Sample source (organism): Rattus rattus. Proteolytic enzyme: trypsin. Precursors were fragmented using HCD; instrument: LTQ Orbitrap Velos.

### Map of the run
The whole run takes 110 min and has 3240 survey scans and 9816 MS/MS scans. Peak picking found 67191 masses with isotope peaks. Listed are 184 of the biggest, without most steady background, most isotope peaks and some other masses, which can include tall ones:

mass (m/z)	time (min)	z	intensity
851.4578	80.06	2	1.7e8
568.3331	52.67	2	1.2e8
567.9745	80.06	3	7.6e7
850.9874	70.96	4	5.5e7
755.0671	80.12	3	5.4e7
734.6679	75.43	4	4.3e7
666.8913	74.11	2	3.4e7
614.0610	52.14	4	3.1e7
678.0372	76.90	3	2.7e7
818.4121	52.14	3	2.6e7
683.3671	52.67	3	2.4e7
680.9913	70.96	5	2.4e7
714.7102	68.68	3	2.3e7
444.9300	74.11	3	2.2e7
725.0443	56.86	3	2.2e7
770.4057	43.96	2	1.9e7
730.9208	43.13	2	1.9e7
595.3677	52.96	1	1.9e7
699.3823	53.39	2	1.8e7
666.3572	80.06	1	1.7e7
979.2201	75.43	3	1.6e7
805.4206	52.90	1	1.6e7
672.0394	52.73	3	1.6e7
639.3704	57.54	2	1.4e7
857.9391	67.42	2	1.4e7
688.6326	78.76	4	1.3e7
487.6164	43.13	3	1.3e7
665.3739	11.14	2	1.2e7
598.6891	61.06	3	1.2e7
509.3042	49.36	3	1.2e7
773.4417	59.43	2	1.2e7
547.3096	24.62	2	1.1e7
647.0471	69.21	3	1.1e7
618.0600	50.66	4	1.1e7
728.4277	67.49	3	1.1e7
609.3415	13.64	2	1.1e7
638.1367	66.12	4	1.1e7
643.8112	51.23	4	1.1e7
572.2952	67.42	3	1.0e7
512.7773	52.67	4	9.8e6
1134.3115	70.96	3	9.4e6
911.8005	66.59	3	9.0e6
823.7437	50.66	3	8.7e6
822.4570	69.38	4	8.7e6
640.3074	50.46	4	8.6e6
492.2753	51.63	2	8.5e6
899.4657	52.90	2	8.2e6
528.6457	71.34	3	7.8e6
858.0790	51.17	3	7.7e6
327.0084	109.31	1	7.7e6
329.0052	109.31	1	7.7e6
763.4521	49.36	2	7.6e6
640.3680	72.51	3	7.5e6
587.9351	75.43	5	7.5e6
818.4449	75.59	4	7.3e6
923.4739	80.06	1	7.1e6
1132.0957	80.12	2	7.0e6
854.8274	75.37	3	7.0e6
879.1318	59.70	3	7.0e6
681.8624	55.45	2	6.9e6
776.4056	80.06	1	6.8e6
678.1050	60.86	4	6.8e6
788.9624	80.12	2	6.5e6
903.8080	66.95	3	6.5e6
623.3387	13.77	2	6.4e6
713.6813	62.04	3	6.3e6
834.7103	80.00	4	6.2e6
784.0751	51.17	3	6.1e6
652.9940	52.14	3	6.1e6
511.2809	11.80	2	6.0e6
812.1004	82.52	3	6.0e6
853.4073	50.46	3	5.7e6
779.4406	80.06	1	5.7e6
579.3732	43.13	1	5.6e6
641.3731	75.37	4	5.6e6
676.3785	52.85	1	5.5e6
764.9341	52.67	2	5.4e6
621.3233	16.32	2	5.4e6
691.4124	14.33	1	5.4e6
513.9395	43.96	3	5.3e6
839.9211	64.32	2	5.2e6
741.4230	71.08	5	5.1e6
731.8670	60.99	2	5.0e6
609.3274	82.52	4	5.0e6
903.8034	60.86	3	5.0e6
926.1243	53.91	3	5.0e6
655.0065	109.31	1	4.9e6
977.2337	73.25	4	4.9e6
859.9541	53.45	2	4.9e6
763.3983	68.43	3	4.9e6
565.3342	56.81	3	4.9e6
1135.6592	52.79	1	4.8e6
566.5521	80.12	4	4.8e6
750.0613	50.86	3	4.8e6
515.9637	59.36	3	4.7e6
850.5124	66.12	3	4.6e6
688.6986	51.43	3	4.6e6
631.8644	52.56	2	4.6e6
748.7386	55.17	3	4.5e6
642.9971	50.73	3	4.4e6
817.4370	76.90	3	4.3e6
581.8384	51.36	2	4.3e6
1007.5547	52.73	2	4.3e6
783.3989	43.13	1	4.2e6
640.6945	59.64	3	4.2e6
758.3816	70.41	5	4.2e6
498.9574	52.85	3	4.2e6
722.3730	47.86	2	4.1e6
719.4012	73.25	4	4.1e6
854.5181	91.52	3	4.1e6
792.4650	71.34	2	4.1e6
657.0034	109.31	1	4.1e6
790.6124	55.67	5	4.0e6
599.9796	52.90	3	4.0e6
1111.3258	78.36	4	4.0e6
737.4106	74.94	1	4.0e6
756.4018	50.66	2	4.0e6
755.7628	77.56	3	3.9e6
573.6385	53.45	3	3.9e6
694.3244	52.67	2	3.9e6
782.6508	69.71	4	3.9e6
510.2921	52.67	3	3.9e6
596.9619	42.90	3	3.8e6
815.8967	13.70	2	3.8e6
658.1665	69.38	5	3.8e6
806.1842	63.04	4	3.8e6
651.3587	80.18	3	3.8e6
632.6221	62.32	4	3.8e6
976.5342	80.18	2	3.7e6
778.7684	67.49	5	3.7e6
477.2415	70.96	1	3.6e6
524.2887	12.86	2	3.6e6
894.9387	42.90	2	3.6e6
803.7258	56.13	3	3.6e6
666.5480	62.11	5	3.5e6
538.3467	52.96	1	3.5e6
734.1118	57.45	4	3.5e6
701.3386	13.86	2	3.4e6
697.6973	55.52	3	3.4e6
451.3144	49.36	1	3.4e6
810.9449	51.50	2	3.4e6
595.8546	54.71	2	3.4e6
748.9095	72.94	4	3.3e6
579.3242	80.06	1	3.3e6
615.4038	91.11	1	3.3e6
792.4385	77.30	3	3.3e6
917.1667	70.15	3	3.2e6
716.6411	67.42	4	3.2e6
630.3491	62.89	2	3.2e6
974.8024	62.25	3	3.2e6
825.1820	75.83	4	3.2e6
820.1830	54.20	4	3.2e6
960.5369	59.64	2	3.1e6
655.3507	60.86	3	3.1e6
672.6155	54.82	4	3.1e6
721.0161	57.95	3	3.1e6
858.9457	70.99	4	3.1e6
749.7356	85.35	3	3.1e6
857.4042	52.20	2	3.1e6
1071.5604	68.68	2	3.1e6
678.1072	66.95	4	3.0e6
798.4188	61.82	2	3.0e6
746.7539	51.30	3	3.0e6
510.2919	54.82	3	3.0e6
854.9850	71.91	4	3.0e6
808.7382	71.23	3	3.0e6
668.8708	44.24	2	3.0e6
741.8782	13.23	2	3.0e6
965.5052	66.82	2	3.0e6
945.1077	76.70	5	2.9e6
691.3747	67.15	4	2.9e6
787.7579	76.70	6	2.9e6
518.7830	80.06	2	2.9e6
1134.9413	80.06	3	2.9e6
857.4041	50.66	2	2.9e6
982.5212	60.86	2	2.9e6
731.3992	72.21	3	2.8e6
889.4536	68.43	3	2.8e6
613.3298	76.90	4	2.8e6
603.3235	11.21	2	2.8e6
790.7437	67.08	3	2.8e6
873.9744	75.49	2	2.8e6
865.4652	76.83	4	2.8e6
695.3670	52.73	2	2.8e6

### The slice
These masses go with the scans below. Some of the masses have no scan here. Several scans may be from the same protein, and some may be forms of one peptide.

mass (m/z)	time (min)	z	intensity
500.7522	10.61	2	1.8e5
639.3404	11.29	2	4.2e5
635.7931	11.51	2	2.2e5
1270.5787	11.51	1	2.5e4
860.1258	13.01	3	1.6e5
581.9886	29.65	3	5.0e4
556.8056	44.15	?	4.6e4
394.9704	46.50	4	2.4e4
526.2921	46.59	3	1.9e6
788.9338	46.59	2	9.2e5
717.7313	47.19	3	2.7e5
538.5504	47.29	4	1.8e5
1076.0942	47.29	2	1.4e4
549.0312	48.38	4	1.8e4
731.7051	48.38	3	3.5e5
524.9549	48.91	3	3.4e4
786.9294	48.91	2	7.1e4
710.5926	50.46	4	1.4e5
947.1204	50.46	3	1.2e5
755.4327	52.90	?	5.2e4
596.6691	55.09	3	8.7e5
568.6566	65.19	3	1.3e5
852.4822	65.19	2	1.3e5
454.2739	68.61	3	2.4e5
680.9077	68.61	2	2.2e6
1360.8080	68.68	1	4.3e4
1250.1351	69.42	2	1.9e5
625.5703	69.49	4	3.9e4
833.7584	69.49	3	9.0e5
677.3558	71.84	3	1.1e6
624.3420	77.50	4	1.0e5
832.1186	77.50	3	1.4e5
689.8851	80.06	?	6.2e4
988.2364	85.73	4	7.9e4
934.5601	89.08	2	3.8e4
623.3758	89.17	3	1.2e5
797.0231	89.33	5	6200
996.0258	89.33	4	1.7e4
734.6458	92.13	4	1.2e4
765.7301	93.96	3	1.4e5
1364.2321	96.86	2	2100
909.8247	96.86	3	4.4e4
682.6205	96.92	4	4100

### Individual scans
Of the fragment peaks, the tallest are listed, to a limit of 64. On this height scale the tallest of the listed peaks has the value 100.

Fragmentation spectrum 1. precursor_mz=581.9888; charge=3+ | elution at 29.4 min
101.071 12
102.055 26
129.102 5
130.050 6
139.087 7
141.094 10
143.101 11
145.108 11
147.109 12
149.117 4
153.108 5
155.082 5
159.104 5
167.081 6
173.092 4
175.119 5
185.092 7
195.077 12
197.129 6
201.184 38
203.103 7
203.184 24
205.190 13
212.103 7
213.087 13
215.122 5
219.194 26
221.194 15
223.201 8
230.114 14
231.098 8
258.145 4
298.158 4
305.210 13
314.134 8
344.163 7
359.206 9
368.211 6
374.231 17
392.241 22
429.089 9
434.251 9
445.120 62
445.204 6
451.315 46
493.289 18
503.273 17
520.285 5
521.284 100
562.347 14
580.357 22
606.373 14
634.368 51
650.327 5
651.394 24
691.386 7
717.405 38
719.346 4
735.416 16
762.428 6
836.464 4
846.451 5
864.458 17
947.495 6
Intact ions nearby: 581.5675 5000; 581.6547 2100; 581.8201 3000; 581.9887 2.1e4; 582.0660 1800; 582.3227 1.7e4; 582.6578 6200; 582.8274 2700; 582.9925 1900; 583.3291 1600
Peaks accounted for:
mz,ion
451.32,y1 +K[iTRAQ8plex]
580.36,y2 +E
651.39,y3 +A
392.24,b1 +[iTRAQ8plex]-S
521.28,b2 +E
634.37,b3 +L
735.42,b4 +T
864.46,b5 +E
562.35,y2-H2O
762.43,y4-NH3
503.27,b2-H2O
717.41,b4-H2O
846.45,b5-H2O
947.50,b6-H2O
493.29,a2
606.37,a3
836.46,a5
203.10,TE-CO internal
212.10,TQ-H2O internal
213.09,TE-H2O internal
230.11,TQ internal
231.10,TE internal
101.07,Imm-Q
102.06,Imm-E
305.21,tag ion
Proposed sequence: [iTRAQ8plex]-SELTETQAEK[iTRAQ8plex]
How sure: 99%

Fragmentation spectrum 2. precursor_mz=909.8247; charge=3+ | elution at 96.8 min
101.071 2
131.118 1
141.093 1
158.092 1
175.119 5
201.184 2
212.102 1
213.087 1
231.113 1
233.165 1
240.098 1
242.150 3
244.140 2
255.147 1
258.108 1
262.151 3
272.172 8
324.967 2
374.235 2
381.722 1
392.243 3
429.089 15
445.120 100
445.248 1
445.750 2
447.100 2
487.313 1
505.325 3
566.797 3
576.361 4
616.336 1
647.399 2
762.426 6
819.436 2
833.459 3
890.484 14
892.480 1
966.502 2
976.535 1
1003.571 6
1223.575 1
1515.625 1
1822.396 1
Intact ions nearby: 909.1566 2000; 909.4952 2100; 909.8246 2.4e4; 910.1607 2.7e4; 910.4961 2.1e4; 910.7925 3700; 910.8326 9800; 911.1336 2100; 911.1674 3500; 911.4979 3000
Peaks accounted for:
mz,ion
175.12,y1 +R
262.15,y2 +S
819.44,y7
966.50,y8 +F
1223.58,y10 +QE
392.24,b1 +[iTRAQ8plex]-S
505.33,b2 +L
576.36,b3 +A
647.40,b4 +A
762.43,b5 +D
833.46,b6 +A
890.48,b7 +G
1003.57,b8 +L
158.09,y1-NH3
244.14,y2-H2O
487.31,b2-H2O
242.15,AGL internal
258.11,AAD internal
101.07,Imm-Q
Proposed sequence: [iTRAQ8plex]-SLAADAGLLQFLQEFSQQTISR
How sure: 99%

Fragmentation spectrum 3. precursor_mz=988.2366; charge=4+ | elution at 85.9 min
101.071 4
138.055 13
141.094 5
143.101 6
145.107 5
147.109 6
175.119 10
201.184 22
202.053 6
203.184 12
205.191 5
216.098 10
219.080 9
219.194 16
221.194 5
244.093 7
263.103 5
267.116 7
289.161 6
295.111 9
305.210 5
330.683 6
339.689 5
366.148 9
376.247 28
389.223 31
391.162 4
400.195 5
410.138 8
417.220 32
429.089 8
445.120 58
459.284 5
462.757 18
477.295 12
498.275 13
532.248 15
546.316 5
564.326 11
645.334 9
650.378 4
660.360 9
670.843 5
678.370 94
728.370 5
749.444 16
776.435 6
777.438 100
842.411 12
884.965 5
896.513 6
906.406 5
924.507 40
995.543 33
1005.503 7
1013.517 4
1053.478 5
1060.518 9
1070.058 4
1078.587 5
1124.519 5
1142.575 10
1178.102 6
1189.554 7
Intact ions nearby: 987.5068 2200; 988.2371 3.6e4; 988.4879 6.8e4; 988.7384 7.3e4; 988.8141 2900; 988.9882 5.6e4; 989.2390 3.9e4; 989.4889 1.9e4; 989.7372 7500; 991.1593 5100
Peaks accounted for:
mz,ion
175.12,y1 +R
289.16,y2 +N
417.22,y3 +Q
532.25,y4 +D
645.33,y5 +I
906.41,y7 +NM[Oxidation]
1053.48,y8 +F
1124.52,y9 +A
376.25,b1 +[iTRAQ8plex]-A
477.30,b2 +T
564.33,b3 +S
678.37,b4 +N
777.44,b5 +V
924.51,b6 +F
995.54,b7 +A
1142.58,b8 +M[Oxidation]
400.20,y3-NH3
728.37,y6-CH4SO
842.41,y7-CH4SO
1060.52,y9-CH4SO
1189.55,y10-CH4SO
459.28,b2-H2O
546.32,b3-H2O
660.36,b4-H2O
1078.59,b8-CH4SO
650.38,a4
749.44,a5
896.51,a6
216.10,QS internal
219.08,AM[Oxidation] internal
244.09,DQ internal
263.10,FD internal
267.12,M[Oxidation]F-CO internal
295.11,M[Oxidation]F internal
366.15,FAM[Oxidation] internal
391.16,FDQ internal
410.14,M[Oxidation]FD internal
101.07,Imm-Q
305.21,tag ion
Proposed sequence: [iTRAQ8plex]-ATSNVFAM[Oxidation]FDQSQIQEFK[iTRAQ8plex]EAFNM[Oxidation]IDQNR
How sure: 99%

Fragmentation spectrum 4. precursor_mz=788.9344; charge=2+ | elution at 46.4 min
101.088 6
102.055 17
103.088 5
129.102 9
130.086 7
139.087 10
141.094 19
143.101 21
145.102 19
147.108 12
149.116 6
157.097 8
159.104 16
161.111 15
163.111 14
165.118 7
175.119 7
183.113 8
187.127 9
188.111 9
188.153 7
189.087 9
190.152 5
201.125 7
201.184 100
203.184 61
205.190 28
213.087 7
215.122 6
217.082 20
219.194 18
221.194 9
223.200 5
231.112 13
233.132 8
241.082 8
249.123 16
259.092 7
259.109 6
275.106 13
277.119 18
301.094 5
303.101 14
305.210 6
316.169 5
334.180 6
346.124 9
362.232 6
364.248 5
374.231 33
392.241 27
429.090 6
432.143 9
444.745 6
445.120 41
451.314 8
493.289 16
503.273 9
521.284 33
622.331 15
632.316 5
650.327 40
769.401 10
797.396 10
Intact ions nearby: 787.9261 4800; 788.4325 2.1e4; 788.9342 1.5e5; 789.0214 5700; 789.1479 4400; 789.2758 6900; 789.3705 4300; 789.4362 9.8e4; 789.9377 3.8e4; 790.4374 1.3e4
Peaks accounted for:
mz,ion
451.31,y1 +K[iTRAQ8plex]
392.24,b1 +[iTRAQ8plex]-S
521.28,b2 +E
650.33,b3 +E
797.40,b4 +F
503.27,b2-H2O
632.32,b3-H2O
364.25,a1
493.29,a2
622.33,a3
769.40,a4
102.06,Imm-E
305.21,tag ion
Proposed sequence: [iTRAQ8plex]-SEEFEVTK[iTRAQ8plex]
How sure: 99%

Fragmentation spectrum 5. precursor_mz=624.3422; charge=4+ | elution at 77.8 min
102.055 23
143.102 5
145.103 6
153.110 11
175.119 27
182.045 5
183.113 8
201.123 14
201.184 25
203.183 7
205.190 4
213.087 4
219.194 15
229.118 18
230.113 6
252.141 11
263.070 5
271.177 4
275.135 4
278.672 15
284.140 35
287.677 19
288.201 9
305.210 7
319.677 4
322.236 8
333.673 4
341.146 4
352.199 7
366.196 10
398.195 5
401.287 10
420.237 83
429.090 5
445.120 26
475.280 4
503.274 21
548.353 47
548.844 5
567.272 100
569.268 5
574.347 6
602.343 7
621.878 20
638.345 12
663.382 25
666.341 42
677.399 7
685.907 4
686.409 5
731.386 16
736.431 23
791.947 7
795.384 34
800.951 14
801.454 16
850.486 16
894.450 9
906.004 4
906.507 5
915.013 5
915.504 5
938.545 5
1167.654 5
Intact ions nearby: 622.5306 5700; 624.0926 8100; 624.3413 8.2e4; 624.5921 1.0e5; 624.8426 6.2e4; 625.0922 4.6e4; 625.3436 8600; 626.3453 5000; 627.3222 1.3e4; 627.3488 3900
Peaks accounted for:
mz,ion
175.12,y1 +R
288.20,y2 +L
401.29,y3 +L
548.35,y4 +F
663.38,y5 +D
621.88,y7^2 +FK[iTRAQ8plex]
685.91,y8^2 +Q
736.43,y9^2 +T
800.95,y10^2 +E
850.49,y11^2 +V
915.01,y12^2 +E
420.24,b1 +[iTRAQ8plex]-D
567.27,b2 +M[Oxidation]
666.34,b3 +V
795.38,b4 +E
894.45,b5 +V
271.18,y2-NH3
677.40,y8-NH3^2
791.95,y10-H2O^2
906.00,y12-H2O^2
503.27,b2-CH4SO
602.34,b3-CH4SO
731.39,b4-CH4SO
638.35,a3
201.12,VE-CO internal
229.12,VE internal
230.11,TQ internal
102.06,Imm-E
305.21,tag ion
686.41,y8^2 iso1
801.45,y10^2 iso1
906.51,y12-H2O^2 iso1
915.50,y12^2 iso1
Proposed sequence: [iTRAQ8plex]-DM[Oxidation]VEVETQFK[iTRAQ8plex]DFLLR
How sure: 99%

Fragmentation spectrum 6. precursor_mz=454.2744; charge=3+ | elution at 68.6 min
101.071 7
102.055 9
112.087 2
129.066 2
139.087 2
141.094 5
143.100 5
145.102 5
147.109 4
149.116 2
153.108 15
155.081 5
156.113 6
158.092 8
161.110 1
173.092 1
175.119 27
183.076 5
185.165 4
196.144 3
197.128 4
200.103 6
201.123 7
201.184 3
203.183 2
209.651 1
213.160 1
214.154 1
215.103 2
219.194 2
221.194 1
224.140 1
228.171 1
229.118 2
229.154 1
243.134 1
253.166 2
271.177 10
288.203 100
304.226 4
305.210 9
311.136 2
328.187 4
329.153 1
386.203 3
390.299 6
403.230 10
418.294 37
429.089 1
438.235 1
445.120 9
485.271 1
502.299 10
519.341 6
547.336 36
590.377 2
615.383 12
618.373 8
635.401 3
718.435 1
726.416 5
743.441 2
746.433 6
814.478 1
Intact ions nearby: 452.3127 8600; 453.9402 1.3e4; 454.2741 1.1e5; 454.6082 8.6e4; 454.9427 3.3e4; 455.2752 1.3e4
Peaks accounted for:
mz,ion
175.12,y1 +R
288.20,y2 +L
403.23,y3 +D
502.30,y4 +V
615.38,y5 +L
743.44,y6 +Q
814.48,y7 +A
418.29,b1 +[iTRAQ8plex]-L
547.34,b2 +E
618.37,b3 +A
746.43,b4 +Q
158.09,y1-NH3
271.18,y2-NH3
386.20,y3-NH3
485.27,y4-NH3
726.42,y6-NH3
390.30,a1
519.34,a2
590.38,a3
718.44,a4
185.17,LV-CO internal
200.10,AQ internal
201.12,DL-CO internal
213.16,LV internal
215.10,VD internal
229.12,DL internal
328.19,LVD internal
101.07,Imm-Q
102.06,Imm-E
112.09,Imm-R-NH3
305.21,tag ion
Proposed sequence: [iTRAQ8plex]-LEAQLVDLR
How sure: 99%

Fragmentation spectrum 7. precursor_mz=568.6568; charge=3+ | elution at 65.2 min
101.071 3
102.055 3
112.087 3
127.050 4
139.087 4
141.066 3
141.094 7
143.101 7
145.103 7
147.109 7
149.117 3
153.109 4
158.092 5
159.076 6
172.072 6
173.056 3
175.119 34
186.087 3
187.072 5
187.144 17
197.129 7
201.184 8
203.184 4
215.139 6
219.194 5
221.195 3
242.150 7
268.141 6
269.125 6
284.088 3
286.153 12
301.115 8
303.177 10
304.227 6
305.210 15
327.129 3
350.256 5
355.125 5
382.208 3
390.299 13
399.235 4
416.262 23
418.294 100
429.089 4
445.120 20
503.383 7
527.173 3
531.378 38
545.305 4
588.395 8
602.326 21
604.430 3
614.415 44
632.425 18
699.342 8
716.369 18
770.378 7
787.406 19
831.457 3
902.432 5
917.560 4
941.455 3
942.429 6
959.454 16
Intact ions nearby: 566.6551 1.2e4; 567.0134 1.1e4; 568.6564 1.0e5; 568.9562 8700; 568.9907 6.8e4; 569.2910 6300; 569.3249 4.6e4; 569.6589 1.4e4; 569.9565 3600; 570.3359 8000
Peaks accounted for:
mz,ion
175.12,y1 +R
303.18,y2 +Q
416.26,y3 +I
545.31,y4 +E
602.33,y5 +G
716.37,y6 +N
787.41,y7 +A
902.43,y8 +D
959.45,y9 +G
418.29,b1 +[iTRAQ8plex]-L
531.38,b2 +L
632.43,b3 +T
917.56,b6 +IGD
158.09,y1-NH3
286.15,y2-NH3
399.24,y3-NH3
699.34,y6-NH3
770.38,y7-NH3
942.43,y9-NH3
614.42,b3-H2O
390.30,a1
503.38,a2
604.43,a3
159.08,DA-CO internal
172.07,NG internal
173.06,GD internal
186.09,AN internal
187.07,DA internal
187.14,LT-CO internal
197.13,LT-H2O internal
215.14,LT internal
242.15,IQ internal
301.12,DAN internal
101.07,Imm-Q
102.06,Imm-E
112.09,Imm-R-NH3
305.21,tag ion
Proposed sequence: [iTRAQ8plex]-LLTIGDANGEIQR
How sure: 99%

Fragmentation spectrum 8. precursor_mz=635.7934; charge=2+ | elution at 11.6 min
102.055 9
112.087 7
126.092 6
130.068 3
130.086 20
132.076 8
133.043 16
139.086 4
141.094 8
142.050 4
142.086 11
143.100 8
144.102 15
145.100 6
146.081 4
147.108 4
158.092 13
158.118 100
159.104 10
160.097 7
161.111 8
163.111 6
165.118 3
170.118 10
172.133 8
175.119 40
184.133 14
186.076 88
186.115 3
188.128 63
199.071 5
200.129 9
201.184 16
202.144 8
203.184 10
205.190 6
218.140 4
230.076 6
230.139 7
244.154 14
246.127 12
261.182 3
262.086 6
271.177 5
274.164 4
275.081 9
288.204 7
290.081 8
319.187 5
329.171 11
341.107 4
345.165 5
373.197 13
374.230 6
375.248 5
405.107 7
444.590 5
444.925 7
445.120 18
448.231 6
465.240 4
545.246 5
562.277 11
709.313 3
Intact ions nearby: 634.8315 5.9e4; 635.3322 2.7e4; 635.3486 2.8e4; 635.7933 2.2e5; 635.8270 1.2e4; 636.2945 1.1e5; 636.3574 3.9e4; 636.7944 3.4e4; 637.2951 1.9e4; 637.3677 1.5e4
Peaks accounted for:
mz,ion
175.12,y1 +R
288.20,y2 +I
448.23,y3 +C[Carbamidomethyl]
562.28,y4 +N
465.24,b1 +[iTRAQ8plex]-C[Carbamidomethyl]
709.31,b3 +ED
158.09,y1-NH3
271.18,y2-NH3
545.25,y4-NH3
102.06,Imm-E
112.09,Imm-R-NH3
133.04,Imm-C(cam)
Proposed sequence: [iTRAQ8plex]-C[Carbamidomethyl]EDNC[Carbamidomethyl]IR
How sure: 90%

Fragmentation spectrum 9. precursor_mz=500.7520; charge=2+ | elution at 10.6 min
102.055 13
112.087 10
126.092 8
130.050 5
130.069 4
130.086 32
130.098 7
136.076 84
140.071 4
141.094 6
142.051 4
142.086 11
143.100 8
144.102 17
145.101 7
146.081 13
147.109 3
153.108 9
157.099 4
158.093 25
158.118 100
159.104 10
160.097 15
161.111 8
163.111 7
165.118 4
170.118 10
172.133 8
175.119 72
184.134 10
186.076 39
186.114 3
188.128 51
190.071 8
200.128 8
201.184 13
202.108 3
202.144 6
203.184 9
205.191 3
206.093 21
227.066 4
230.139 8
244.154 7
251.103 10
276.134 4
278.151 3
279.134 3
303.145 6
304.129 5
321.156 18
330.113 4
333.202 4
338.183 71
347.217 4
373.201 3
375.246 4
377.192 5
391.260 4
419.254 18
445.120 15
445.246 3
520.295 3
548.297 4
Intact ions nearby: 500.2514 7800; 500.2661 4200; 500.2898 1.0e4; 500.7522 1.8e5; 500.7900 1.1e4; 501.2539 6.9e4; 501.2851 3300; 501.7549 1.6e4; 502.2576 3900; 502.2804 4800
Peaks accounted for: nothing assigned
Proposed sequence: not identified

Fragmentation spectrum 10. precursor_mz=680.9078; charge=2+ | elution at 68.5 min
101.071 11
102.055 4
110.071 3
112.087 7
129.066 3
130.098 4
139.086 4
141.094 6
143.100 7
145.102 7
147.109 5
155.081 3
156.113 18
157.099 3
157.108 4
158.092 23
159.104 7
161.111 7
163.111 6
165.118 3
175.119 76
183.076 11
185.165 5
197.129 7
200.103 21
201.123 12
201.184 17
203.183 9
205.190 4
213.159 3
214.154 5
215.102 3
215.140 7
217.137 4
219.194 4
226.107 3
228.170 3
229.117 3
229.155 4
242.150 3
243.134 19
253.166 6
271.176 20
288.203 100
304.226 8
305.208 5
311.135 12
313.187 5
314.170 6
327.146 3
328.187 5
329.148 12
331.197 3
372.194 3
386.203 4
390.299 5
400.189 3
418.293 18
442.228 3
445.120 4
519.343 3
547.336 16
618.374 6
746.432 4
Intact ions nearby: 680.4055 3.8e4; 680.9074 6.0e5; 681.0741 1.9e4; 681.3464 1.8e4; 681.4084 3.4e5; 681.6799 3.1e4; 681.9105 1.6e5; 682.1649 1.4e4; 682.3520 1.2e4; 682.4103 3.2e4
The same neutral mass as scan 6, at another charge and at about the same time. Recurring here: scan 6's b1, b2, b3, b4, y1 and y2.
Peaks accounted for:
mz,ion
175.12,y1 +R
288.20,y2 +L
418.29,b1 +[iTRAQ8plex]-L
547.34,b2 +E
618.37,b3 +A
746.43,b4 +Q
157.11,y1-H2O
158.09,y1-NH3
271.18,y2-NH3
386.20,y3-NH3
243.13,y4-NH3^2
390.30,a1
519.34,a2
185.17,LV-CO internal
200.10,AQ internal
201.12,DL-CO internal
213.16,LV internal
214.15,QL-CO internal
215.10,VD internal
229.12,DL internal
242.15,QL internal
311.14,EAQ-H2O internal
313.19,AQL internal
328.19,LVD internal
329.15,EAQ internal
442.23,EAQL internal
101.07,Imm-Q
102.06,Imm-E
112.09,Imm-R-NH3
305.21,tag ion
Proposed sequence: [iTRAQ8plex]-LEAQLVDLR
How sure: 99%

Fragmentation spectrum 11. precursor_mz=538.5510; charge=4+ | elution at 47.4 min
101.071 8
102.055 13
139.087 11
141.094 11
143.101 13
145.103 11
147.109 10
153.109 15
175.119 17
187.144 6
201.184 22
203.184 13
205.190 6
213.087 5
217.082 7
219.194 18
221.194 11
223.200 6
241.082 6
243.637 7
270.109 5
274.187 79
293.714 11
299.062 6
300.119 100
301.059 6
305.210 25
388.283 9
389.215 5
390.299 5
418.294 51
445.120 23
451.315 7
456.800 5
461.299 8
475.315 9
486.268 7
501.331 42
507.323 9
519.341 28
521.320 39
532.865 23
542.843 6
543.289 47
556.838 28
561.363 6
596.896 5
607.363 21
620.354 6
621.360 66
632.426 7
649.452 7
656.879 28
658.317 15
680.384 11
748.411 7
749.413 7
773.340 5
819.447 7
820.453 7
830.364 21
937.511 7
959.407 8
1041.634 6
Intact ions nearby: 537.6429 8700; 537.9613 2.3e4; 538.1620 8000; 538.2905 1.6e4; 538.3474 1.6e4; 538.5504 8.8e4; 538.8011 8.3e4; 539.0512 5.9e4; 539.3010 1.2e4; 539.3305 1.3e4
Peaks accounted for:
mz,ion
175.12,y1 +R
274.19,y2 +V
389.22,y3 +D
486.27,y4 +P
243.64,y4^2
543.29,y5 +G
658.32,y6 +D
773.34,y7 +D
830.36,y8 +G
959.41,y9 +E
418.29,b1 +[iTRAQ8plex]-L
519.34,b2 +T
632.43,b3 +L
532.87,b4^2 +K[iTRAQ8plex]
596.90,b5^2 +Q
501.33,b2-H2O
390.30,a1
270.11,DGP internal
101.07,Imm-Q
102.06,Imm-E
305.21,tag ion
Proposed sequence: [iTRAQ8plex]-LTLK[iTRAQ8plex]QEGDDGPDVR
How sure: 99%

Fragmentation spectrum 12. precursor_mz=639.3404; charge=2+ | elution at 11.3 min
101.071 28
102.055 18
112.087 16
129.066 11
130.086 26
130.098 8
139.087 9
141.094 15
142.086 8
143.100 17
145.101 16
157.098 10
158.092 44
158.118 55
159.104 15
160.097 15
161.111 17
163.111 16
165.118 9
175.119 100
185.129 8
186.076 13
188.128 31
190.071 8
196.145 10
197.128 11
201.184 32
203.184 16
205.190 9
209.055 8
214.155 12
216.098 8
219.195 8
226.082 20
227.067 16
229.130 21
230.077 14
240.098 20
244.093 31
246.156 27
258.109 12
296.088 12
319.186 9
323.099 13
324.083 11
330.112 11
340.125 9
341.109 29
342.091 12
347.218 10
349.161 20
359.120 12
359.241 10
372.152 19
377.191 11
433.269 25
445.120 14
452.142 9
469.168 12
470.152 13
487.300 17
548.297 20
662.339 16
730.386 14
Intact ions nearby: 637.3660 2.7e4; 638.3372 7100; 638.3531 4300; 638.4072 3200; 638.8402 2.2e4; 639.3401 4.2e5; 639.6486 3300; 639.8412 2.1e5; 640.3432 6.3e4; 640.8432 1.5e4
Peaks accounted for:
mz,ion
175.12,y1 +R
246.16,y2 +A
359.24,y3 +L
487.30,y4 +Q
730.39,y6 +NE
433.27,b1 +[iTRAQ8plex]-Q
548.30,b2 +D
662.34,b3 +N
158.09,y1-NH3
229.13,y2-NH3
341.11,DNE-H2O internal
359.12,DNE internal
372.15,NEQ internal
101.07,Imm-Q
102.06,Imm-E
112.09,Imm-R-NH3
Proposed sequence: [iTRAQ8plex]-QDNEQLAR
How sure: 99%

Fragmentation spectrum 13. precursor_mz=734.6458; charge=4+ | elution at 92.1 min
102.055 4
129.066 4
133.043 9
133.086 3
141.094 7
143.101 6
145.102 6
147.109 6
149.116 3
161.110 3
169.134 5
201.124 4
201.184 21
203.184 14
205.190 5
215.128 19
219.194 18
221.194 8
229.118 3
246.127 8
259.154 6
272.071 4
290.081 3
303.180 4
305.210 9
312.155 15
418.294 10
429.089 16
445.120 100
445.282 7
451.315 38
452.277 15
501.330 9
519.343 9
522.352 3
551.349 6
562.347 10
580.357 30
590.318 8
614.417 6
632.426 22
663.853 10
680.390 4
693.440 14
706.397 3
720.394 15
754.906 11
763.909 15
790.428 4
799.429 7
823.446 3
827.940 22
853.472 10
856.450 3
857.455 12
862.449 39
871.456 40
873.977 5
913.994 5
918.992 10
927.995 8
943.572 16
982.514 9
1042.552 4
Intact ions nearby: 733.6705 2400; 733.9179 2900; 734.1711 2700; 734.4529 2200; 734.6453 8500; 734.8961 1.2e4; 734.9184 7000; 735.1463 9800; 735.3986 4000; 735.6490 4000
Peaks accounted for:
mz,ion
451.32,y1 +K[iTRAQ8plex]
580.36,y2 +E
693.44,y3 +L
853.47,y4 +C[Carbamidomethyl]
982.51,y5 +E
452.28,b1 +[iTRAQ8plex]-F
551.35,b2 +V
680.39,b3 +E
590.32,b7^2
663.85,b8^2 +F
720.39,b9^2 +L
763.91,b10^2 +S
799.43,b11^2 +A
827.94,b12^2 +G
871.46,b13^2 +S
928.00,b14^2 +L
562.35,y2-H2O
754.91,b10-H2O^2
790.43,b11-H2O^2
862.45,b13-H2O^2
918.99,b14-H2O^2
129.07,AG internal
201.12,LS internal
229.12,VE internal
272.07,EC[Carbamidomethyl]-H2O internal
290.08,EC[Carbamidomethyl] internal
102.06,Imm-E
133.04,Imm-C(cam)
305.21,tag ion
Proposed sequence: [iTRAQ8plex]-FVEVERDFLSAGSLVEC[Carbamidomethyl]LEK[iTRAQ8plex]
How sure: 99%

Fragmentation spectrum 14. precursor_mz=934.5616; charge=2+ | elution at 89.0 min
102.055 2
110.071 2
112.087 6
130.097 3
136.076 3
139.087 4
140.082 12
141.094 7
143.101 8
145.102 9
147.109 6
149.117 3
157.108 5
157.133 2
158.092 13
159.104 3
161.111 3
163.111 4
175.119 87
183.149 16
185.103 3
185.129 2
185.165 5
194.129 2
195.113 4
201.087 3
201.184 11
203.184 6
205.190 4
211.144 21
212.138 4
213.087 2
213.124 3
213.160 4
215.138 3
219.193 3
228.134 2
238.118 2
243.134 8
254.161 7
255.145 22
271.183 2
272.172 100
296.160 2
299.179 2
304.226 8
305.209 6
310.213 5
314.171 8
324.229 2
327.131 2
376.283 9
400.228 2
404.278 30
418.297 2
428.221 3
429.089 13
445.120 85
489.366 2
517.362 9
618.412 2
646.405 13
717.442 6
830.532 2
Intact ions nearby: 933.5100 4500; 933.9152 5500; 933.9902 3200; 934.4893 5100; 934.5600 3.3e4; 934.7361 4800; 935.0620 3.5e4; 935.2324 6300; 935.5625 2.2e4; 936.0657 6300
Peaks accounted for:
mz,ion
175.12,y1 +R
272.17,y2 +P
404.28,b1 +[iTRAQ8plex]-V
517.36,b2 +L
646.41,b3 +E
717.44,b4 +A
830.53,b5 +I
157.11,y1-H2O
158.09,y1-NH3
254.16,y2-H2O
255.15,y2-NH3
376.28,a1
489.37,a2
618.41,a3
157.13,AI-CO internal
183.15,LP-CO internal
185.13,AI internal
185.17,LV-CO internal
201.09,EA internal
211.14,LP internal
213.09,DP internal
213.16,LV internal
215.14,LE-CO internal
228.13,VQ internal
243.13,LE internal
296.16,LEA-H2O internal
310.21,PLV internal
314.17,LEA internal
324.23,ILP internal
102.06,Imm-E
112.09,Imm-R-NH3
305.21,tag ion
Proposed sequence: [iTRAQ8plex]-VLEAILPLVQTDPR
How sure: 99%

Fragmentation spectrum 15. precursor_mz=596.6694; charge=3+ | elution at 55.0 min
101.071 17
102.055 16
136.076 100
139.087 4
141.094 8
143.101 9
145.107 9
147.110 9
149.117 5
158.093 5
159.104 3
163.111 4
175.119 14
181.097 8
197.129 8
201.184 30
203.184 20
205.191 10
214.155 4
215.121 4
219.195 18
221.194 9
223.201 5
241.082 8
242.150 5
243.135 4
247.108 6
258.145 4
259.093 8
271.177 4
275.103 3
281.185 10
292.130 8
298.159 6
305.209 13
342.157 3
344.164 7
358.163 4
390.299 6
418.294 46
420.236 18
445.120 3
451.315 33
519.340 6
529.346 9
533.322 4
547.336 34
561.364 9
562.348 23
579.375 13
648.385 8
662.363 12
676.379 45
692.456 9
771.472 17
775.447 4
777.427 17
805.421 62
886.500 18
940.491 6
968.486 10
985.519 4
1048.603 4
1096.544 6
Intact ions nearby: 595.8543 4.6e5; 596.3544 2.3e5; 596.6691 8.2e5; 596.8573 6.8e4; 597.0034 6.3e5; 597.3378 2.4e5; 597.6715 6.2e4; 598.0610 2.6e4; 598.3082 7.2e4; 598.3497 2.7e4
Peaks accounted for: nothing assigned
Proposed sequence: not identified
A peptide near this m/z would explain some peaks: [iTRAQ8plex]-LEEEYQIQK[iTRAQ8plex] (3+, m/z 596.67): y1 451.32, b2 547.34, y2 579.38, b3 676.38, y3 692.46, b4 805.42, b5 968.49, b6 1096.54

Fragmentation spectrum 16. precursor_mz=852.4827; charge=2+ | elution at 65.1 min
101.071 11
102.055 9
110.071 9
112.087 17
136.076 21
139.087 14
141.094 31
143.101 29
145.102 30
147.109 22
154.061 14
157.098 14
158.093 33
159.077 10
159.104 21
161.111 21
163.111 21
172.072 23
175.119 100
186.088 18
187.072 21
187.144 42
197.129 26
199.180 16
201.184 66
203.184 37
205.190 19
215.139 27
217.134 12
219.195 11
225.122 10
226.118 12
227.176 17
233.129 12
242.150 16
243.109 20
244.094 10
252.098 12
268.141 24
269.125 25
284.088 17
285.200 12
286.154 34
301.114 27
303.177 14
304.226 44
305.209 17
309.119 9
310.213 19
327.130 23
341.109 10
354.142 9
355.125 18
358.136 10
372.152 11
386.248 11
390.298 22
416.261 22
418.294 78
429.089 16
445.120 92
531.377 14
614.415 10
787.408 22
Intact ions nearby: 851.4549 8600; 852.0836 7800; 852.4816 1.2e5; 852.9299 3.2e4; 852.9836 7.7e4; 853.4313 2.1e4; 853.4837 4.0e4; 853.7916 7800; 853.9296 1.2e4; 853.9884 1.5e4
Same neutral mass as scan 7, in a different charge state and at about the same time. Shared peaks include that scan's b1, b2, y1, y2, y3 and y7.
Peaks accounted for:
mz,ion
175.12,y1 +R
303.18,y2 +Q
416.26,y3 +I
787.41,y7
418.29,b1 +[iTRAQ8plex]-L
531.38,b2 +L
158.09,y1-NH3
286.15,y2-NH3
614.42,b3-H2O
390.30,a1
243.11,ANG internal
244.09,GDA internal
301.11,DAN internal
358.14,GDAN internal
372.15,ANGE internal
101.07,Imm-Q
102.06,Imm-E
112.09,Imm-R-NH3
305.21,tag ion
Proposed sequence: [iTRAQ8plex]-LLTIGDANGEIQR
How sure: 99%

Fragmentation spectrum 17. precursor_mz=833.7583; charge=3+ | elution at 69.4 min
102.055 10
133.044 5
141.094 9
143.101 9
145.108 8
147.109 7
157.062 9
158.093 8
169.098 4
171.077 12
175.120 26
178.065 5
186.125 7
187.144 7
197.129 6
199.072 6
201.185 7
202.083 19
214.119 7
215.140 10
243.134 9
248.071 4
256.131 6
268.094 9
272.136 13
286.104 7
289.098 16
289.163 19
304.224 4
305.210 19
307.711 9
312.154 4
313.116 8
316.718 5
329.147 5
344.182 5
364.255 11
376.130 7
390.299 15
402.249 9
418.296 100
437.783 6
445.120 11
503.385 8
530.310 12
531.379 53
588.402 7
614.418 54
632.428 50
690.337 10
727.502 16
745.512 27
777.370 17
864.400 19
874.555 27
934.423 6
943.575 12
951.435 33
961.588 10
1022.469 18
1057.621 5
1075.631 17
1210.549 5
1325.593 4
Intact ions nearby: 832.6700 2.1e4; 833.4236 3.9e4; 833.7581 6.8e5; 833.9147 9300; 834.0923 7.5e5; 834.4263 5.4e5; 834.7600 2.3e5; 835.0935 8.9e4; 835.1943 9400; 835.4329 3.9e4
Peaks accounted for:
mz,ion
175.12,y1 +R
289.16,y2 +N
402.25,y3 +I
530.31,y4 +Q
690.34,y5 +C[Carbamidomethyl]
777.37,y6 +S
864.40,y7 +S
951.44,y8 +S
1022.47,y9 +A
1210.55,y11 +ST
1325.59,y12 +D
934.42,y17^2
418.30,b1 +[iTRAQ8plex]-I
531.38,b2 +L
632.43,b3 +T
745.51,b4 +L
874.56,b5 +E
961.59,b6 +S
1075.63,b7 +N
158.09,y1-NH3
272.14,y2-NH3
614.42,b3-H2O
727.50,b4-H2O
943.58,b6-H2O
1057.62,b7-H2O
390.30,a1
503.39,a2
186.13,NV-CO internal
187.14,LT-CO internal
197.13,LT-H2O internal
202.08,SN internal
214.12,NV internal
215.14,LT internal
243.13,LE internal
248.07,SC[Carbamidomethyl] internal
289.10,C[Carbamidomethyl]Q internal
329.15,NVD internal
344.18,TLE internal
376.13,SC[Carbamidomethyl]Q internal
102.06,Imm-E
133.04,Imm-C(cam)
305.21,tag ion
Proposed sequence: [iTRAQ8plex]-ILTLESNVDSTASSSC[Carbamidomethyl]QINR
How sure: 99%

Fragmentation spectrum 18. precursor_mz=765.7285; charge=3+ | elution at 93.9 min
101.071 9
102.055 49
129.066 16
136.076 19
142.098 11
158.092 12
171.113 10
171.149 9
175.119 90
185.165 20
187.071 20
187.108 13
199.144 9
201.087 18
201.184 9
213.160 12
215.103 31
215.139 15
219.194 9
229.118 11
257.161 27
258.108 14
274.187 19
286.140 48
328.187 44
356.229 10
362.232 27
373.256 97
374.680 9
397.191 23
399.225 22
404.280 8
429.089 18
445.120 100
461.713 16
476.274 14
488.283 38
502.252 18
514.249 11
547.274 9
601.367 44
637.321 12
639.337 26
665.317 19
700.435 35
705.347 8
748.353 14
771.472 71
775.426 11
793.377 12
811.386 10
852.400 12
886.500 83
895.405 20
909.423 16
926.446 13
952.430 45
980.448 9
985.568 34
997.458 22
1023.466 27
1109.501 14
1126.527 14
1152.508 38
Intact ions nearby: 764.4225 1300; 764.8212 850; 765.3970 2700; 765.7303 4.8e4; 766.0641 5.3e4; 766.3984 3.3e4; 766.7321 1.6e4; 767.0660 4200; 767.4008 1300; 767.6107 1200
Peaks accounted for: nothing assigned
Proposed sequence: unidentified

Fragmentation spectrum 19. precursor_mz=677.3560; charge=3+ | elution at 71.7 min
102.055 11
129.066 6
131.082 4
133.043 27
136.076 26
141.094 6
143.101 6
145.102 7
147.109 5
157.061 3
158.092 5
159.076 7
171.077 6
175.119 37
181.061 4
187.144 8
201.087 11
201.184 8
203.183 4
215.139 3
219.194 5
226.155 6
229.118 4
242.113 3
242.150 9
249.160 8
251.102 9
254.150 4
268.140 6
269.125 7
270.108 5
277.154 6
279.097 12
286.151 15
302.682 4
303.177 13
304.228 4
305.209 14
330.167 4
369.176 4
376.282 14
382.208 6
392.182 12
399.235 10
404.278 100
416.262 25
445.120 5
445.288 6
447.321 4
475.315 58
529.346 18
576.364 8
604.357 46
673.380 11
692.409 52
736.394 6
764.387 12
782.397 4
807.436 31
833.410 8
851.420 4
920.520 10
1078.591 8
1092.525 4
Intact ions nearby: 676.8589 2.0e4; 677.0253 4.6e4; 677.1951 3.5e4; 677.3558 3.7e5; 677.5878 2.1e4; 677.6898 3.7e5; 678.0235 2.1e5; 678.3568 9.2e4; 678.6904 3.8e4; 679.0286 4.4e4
Peaks accounted for:
mz,ion
175.12,y1 +R
303.18,y2 +Q
416.26,y3 +L
529.35,y4 +I
692.41,y5 +Y
807.44,y6 +D
920.52,y7 +L
1078.59,y9 +GT
404.28,b1 +[iTRAQ8plex]-V
475.32,b2 +A
604.36,b3 +E
764.39,b4 +C[Carbamidomethyl]
851.42,b5 +S
158.09,y1-NH3
286.15,y2-NH3
399.24,y3-NH3
833.41,b5-H2O
1092.53,b8-H2O
376.28,a1
447.32,a2
576.36,a3
736.39,a4
131.08,TG-CO internal
159.08,TG internal
187.14,TL-CO internal
201.09,AE internal
215.14,TL internal
229.12,LD internal
242.15,LQ internal
249.16,YI-CO internal
251.10,DY-CO internal
277.15,YI internal
279.10,DY internal
330.17,TLD internal
392.18,LDY internal
102.06,Imm-E
133.04,Imm-C(cam)
136.08,Imm-Y
305.21,tag ion
Proposed sequence: [iTRAQ8plex]-VAEC[Carbamidomethyl]STGTLDYILQR
How sure: 99%

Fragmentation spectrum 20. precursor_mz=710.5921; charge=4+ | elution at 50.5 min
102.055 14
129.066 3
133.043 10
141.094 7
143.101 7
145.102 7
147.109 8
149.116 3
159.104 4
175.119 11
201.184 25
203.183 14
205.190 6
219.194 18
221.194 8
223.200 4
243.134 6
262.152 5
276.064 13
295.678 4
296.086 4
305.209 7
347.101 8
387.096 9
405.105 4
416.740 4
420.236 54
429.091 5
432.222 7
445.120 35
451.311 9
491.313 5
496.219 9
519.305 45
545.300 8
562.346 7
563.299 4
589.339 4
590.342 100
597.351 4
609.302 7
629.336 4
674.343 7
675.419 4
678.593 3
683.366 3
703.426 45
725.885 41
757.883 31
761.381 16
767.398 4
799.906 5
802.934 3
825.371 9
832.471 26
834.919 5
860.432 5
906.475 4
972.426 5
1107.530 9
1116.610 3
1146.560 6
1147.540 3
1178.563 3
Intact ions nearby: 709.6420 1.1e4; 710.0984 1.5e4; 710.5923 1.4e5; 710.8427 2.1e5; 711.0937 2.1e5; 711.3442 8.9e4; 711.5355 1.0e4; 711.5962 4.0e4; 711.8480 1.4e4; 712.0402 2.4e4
Peaks accounted for:
mz,ion
175.12,y1 +R
262.15,y2 +S
496.22,y4 +SM[Oxidation]
609.30,y5 +L
825.37,y7 +SE
629.34,y8^2 +K[iTRAQ8plex]
757.88,y10^2 +PC[Carbamidomethyl]
420.24,b1 +[iTRAQ8plex]-D
519.31,b2 +V
590.34,b3 +A
703.43,b4 +L
832.47,b5 +E
1107.53,b7 +C[Carbamidomethyl]D
1178.56,b8 +A
432.22,y4-CH4SO
545.30,y5-CH4SO
674.34,y6-CH4SO
761.38,y7-CH4SO
597.35,y8-CH4SO^2
725.89,y10-CH4SO^2
491.31,a2
562.35,a3
243.13,LE internal
276.06,C[Carbamidomethyl]D internal
347.10,C[Carbamidomethyl]DA internal
387.10,EC[Carbamidomethyl]D-H2O internal
405.11,EC[Carbamidomethyl]D internal
906.48,PC[Carbamidomethyl]K[iTRAQ8plex]SE internal
102.06,Imm-E
133.04,Imm-C(cam)
305.21,tag ion
Proposed sequence: [iTRAQ8plex]-DVALEC[Carbamidomethyl]DAM[Oxidation]PC[Carbamidomethyl]K[iTRAQ8plex]SELSM[Oxidation]SR
How sure: 99%

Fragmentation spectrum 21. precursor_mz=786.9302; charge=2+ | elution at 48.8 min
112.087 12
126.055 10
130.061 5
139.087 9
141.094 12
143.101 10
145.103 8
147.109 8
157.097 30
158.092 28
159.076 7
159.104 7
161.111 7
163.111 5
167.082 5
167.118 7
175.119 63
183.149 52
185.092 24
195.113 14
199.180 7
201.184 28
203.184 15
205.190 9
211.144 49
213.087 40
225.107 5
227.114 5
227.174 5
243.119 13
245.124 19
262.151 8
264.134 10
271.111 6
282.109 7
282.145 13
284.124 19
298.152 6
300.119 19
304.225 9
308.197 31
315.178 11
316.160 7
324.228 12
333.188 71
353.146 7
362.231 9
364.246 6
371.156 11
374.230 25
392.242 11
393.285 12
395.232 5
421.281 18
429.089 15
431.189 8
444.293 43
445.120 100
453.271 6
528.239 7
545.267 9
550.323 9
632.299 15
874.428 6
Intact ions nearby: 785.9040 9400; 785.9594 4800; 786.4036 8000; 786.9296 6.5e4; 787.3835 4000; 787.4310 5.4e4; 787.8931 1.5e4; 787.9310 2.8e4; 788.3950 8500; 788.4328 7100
Peaks accounted for:
mz,ion
175.12,y1 +R
262.15,y2 +S
333.19,y3 +A
545.27,y5 +PD
632.30,y6 +S
874.43,y8 +LE
392.24,b1 +[iTRAQ8plex]-S
158.09,y1-NH3
245.12,y2-NH3
315.18,y3-H2O
316.16,y3-NH3
431.19,y4-NH3
528.24,y5-NH3
364.25,a1
282.11,SPD-H2O internal
284.12,PDA internal
300.12,SPD internal
308.20,PPL internal
324.23,PLL internal
371.16,SPDA internal
421.28,PPLL internal
453.27,PLLE internal
550.32,PPLLE internal
112.09,Imm-R-NH3
Proposed sequence: [iTRAQ8plex]-SPPLLESPDASR
How sure: 99%

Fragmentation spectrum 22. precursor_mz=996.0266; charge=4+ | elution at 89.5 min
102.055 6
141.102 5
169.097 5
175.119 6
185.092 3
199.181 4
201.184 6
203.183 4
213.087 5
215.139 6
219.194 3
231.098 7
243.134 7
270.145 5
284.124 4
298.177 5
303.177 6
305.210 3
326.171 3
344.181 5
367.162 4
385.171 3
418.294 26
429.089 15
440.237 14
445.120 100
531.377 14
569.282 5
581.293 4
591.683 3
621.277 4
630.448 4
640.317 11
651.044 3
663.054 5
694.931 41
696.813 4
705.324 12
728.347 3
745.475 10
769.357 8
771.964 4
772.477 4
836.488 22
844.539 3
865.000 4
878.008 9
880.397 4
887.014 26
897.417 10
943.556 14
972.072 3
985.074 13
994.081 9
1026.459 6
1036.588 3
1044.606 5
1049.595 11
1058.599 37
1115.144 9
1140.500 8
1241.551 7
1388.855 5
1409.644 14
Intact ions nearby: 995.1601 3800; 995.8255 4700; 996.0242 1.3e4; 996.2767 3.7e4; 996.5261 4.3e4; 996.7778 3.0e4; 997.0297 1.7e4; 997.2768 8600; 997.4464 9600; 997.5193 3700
Peaks accounted for:
mz,ion
175.12,y1 +R
303.18,y2 +Q
440.24,y3 +H
569.28,y4 +E
640.32,y5 +A
769.36,y6 +E
897.42,y7 +Q
1026.46,y8 +E
1140.50,y9 +N
1241.55,y10 +T
621.28,y10^2
1409.64,y12 +PA
705.32,y12^2
418.29,b1 +[iTRAQ8plex]-L
531.38,b2 +I
630.45,b3 +V
745.48,b4 +D
844.54,b5 +V
1388.86,b9
694.93,b9^2
771.96,b11^2 +PG
836.49,b12^2 +E
887.01,b13^2 +T
943.56,b14^2 +L
994.08,b15^2 +T
1058.60,b16^2 +E
1115.14,b17^2 +I
880.40,y7-NH3
696.81,y12-NH3^2
878.01,b13-H2O^2
985.07,b15-H2O^2
1049.60,b16-H2O^2
141.10,PA-CO internal
169.10,PA internal
213.09,ET-H2O internal
215.14,TL internal
231.10,ET internal
243.13,EI internal
270.15,TPA internal
284.12,PGE internal
326.17,ETL-H2O internal
344.18,ETL internal
385.17,PGET internal
102.06,Imm-E
305.21,tag ion
772.48,b11^2 iso1
Proposed sequence: [iTRAQ8plex]-LIVDVIRFQPGETLTEILETPATNEQEAEHQR
How sure: 99%

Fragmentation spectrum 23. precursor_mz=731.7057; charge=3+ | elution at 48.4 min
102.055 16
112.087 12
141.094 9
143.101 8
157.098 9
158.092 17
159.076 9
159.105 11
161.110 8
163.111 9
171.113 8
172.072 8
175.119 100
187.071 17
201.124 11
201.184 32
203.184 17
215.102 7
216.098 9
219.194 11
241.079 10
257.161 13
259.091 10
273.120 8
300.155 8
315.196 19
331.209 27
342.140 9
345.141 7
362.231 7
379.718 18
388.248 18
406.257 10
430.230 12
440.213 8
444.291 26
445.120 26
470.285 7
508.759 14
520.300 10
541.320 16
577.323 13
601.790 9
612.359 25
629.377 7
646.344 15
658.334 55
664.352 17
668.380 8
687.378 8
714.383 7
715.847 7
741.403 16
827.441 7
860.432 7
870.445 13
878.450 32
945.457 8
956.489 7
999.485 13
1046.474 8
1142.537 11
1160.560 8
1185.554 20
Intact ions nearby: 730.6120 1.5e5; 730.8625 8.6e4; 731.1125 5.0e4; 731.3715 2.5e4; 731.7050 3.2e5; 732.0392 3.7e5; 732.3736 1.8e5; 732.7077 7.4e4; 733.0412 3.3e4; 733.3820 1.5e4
Peaks accounted for:
mz,ion
175.12,y1 +R
331.21,y3 +GV
629.38,y6 +AAR
315.20,y6^2
379.72,y7^2 +E
508.76,y9^2 +EE
601.79,y11^2 +GE
658.33,y12^2 +L
715.85,y13^2 +D
406.26,b1 +[iTRAQ8plex]-T
520.30,b2 +N
577.32,b3 +G
664.35,b4 +S
878.45,b6 +VD
158.09,y1-NH3
257.16,y2-NH3
470.29,y4-NH3
541.32,y5-NH3
612.36,y6-NH3
741.40,y7-NH3
870.45,y8-NH3
999.49,y9-NH3
1185.55,y11-NH3
646.34,b4-H2O
860.43,b6-H2O
1160.56,b9-NH3
157.10,GV internal
159.08,GE-CO internal
171.11,LG internal
172.07,NG internal
187.07,GE internal
215.10,VD internal
241.08,EE-H2O internal
259.09,EE internal
300.16,LGE internal
102.06,Imm-E
112.09,Imm-R-NH3
Proposed sequence: [iTRAQ8plex]-TNGSVDLGEEEEAARGVR
How sure: 99%

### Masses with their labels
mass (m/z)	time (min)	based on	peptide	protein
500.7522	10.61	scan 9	unknown	-
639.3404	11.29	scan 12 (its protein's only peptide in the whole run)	[iTRAQ8plex]-QDNEQLAR	Arfgef1 (or a close relative) (rests on one peptide)
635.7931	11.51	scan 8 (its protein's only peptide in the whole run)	[iTRAQ8plex]-C[Carbamidomethyl]EDNC[Carbamidomethyl]IR	Gcdh (rests on one peptide)
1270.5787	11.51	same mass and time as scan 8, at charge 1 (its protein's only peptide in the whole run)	[iTRAQ8plex]-C[Carbamidomethyl]EDNC[Carbamidomethyl]IR	Gcdh (rests on one peptide)
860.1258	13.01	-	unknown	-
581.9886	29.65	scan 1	[iTRAQ8plex]-SELTETQAEK[iTRAQ8plex]	Gopc
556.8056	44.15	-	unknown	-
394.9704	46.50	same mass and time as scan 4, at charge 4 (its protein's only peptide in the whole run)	[iTRAQ8plex]-SEEFEVTK[iTRAQ8plex]	Mydgf (rests on one peptide)
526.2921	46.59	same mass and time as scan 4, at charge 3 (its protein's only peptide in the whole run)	[iTRAQ8plex]-SEEFEVTK[iTRAQ8plex]	Mydgf (rests on one peptide)
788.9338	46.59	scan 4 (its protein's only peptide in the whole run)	[iTRAQ8plex]-SEEFEVTK[iTRAQ8plex]	Mydgf (rests on one peptide)
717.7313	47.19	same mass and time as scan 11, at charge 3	[iTRAQ8plex]-LTLK[iTRAQ8plex]QEGDDGPDVR	Rapgef1
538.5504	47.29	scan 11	[iTRAQ8plex]-LTLK[iTRAQ8plex]QEGDDGPDVR	Rapgef1
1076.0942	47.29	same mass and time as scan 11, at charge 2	[iTRAQ8plex]-LTLK[iTRAQ8plex]QEGDDGPDVR	Rapgef1
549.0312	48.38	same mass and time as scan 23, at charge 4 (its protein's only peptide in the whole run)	[iTRAQ8plex]-TNGSVDLGEEEEAARGVR	Mpp1 (rests on one peptide)
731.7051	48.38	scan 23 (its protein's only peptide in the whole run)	[iTRAQ8plex]-TNGSVDLGEEEEAARGVR	Mpp1 (rests on one peptide)
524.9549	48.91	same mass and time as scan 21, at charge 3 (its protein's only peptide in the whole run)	[iTRAQ8plex]-SPPLLESPDASR	Snx17 (rests on one peptide)
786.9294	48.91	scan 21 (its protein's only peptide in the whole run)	[iTRAQ8plex]-SPPLLESPDASR	Snx17 (rests on one peptide)
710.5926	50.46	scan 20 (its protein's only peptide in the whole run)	[iTRAQ8plex]-DVALEC[Carbamidomethyl]DAM[Oxidation]PC[Carbamidomethyl]K[iTRAQ8plex]SELSM[Oxidation]SR	Dnttip2 (rests on one peptide)
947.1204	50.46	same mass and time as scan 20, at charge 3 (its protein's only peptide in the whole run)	[iTRAQ8plex]-DVALEC[Carbamidomethyl]DAM[Oxidation]PC[Carbamidomethyl]K[iTRAQ8plex]SELSM[Oxidation]SR	Dnttip2 (rests on one peptide)
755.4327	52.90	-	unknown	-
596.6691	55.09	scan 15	unknown	-
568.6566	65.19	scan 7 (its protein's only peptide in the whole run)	[iTRAQ8plex]-LLTIGDANGEIQR	Carm1 (rests on one peptide)
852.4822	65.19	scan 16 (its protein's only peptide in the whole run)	[iTRAQ8plex]-LLTIGDANGEIQR	Carm1 (rests on one peptide)
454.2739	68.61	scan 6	[iTRAQ8plex]-LEAQLVDLR	Gopc
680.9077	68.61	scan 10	[iTRAQ8plex]-LEAQLVDLR	Gopc
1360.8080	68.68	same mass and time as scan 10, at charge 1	[iTRAQ8plex]-LEAQLVDLR	Gopc
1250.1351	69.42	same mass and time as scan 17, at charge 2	[iTRAQ8plex]-ILTLESNVDSTASSSC[Carbamidomethyl]QINR	Strn
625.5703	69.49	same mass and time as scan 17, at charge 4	[iTRAQ8plex]-ILTLESNVDSTASSSC[Carbamidomethyl]QINR	Strn
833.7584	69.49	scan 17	[iTRAQ8plex]-ILTLESNVDSTASSSC[Carbamidomethyl]QINR	Strn
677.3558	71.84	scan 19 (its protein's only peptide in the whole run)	[iTRAQ8plex]-VAEC[Carbamidomethyl]STGTLDYILQR	Fto (rests on one peptide)
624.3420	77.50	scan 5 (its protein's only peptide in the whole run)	[iTRAQ8plex]-DM[Oxidation]VEVETQFK[iTRAQ8plex]DFLLR	Erap1 (rests on one peptide)
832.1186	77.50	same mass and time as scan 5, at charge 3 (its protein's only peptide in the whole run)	[iTRAQ8plex]-DM[Oxidation]VEVETQFK[iTRAQ8plex]DFLLR	Erap1 (rests on one peptide)
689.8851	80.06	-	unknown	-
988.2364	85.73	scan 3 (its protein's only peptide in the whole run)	[iTRAQ8plex]-ATSNVFAM[Oxidation]FDQSQIQEFK[iTRAQ8plex]EAFNM[Oxidation]IDQNR	Rlc-a (or a close relative) (rests on one peptide)
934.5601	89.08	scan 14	[iTRAQ8plex]-VLEAILPLVQTDPR	Rapgef1
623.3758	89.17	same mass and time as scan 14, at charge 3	[iTRAQ8plex]-VLEAILPLVQTDPR	Rapgef1
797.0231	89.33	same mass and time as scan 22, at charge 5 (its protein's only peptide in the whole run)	[iTRAQ8plex]-LIVDVIRFQPGETLTEILETPATNEQEAEHQR	Iqgap1 (rests on one peptide)
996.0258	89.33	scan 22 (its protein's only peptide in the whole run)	[iTRAQ8plex]-LIVDVIRFQPGETLTEILETPATNEQEAEHQR	Iqgap1 (rests on one peptide)
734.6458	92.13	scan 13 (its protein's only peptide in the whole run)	[iTRAQ8plex]-FVEVERDFLSAGSLVEC[Carbamidomethyl]LEK[iTRAQ8plex]	Msantd2 (rests on one peptide)
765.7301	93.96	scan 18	unknown	-
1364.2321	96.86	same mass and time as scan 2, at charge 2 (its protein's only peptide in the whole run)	[iTRAQ8plex]-SLAADAGLLQFLQEFSQQTISR	Washc2c (rests on one peptide)
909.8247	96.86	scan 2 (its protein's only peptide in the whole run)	[iTRAQ8plex]-SLAADAGLLQFLQEFSQQTISR	Washc2c (rests on one peptide)
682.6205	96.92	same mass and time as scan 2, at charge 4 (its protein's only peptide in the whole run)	[iTRAQ8plex]-SLAADAGLLQFLQEFSQQTISR	Washc2c (rests on one peptide)

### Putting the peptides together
- Scans 1, 6 and 10: 2 peptides of Golgi-associated PDZ and coiled-coil motif-containing protein (Gopc, A0A8I5ZTW6, Rattus norvegicus). These scans cover residues 95-113 of its 463 residues.
- Scans 11 and 14: 2 peptides of CRK SH3-binding GNRP (Rapgef1, F1M8L9, Rattus norvegicus). These scans cover residues 148-161 and 856-869 of its 1256 residues.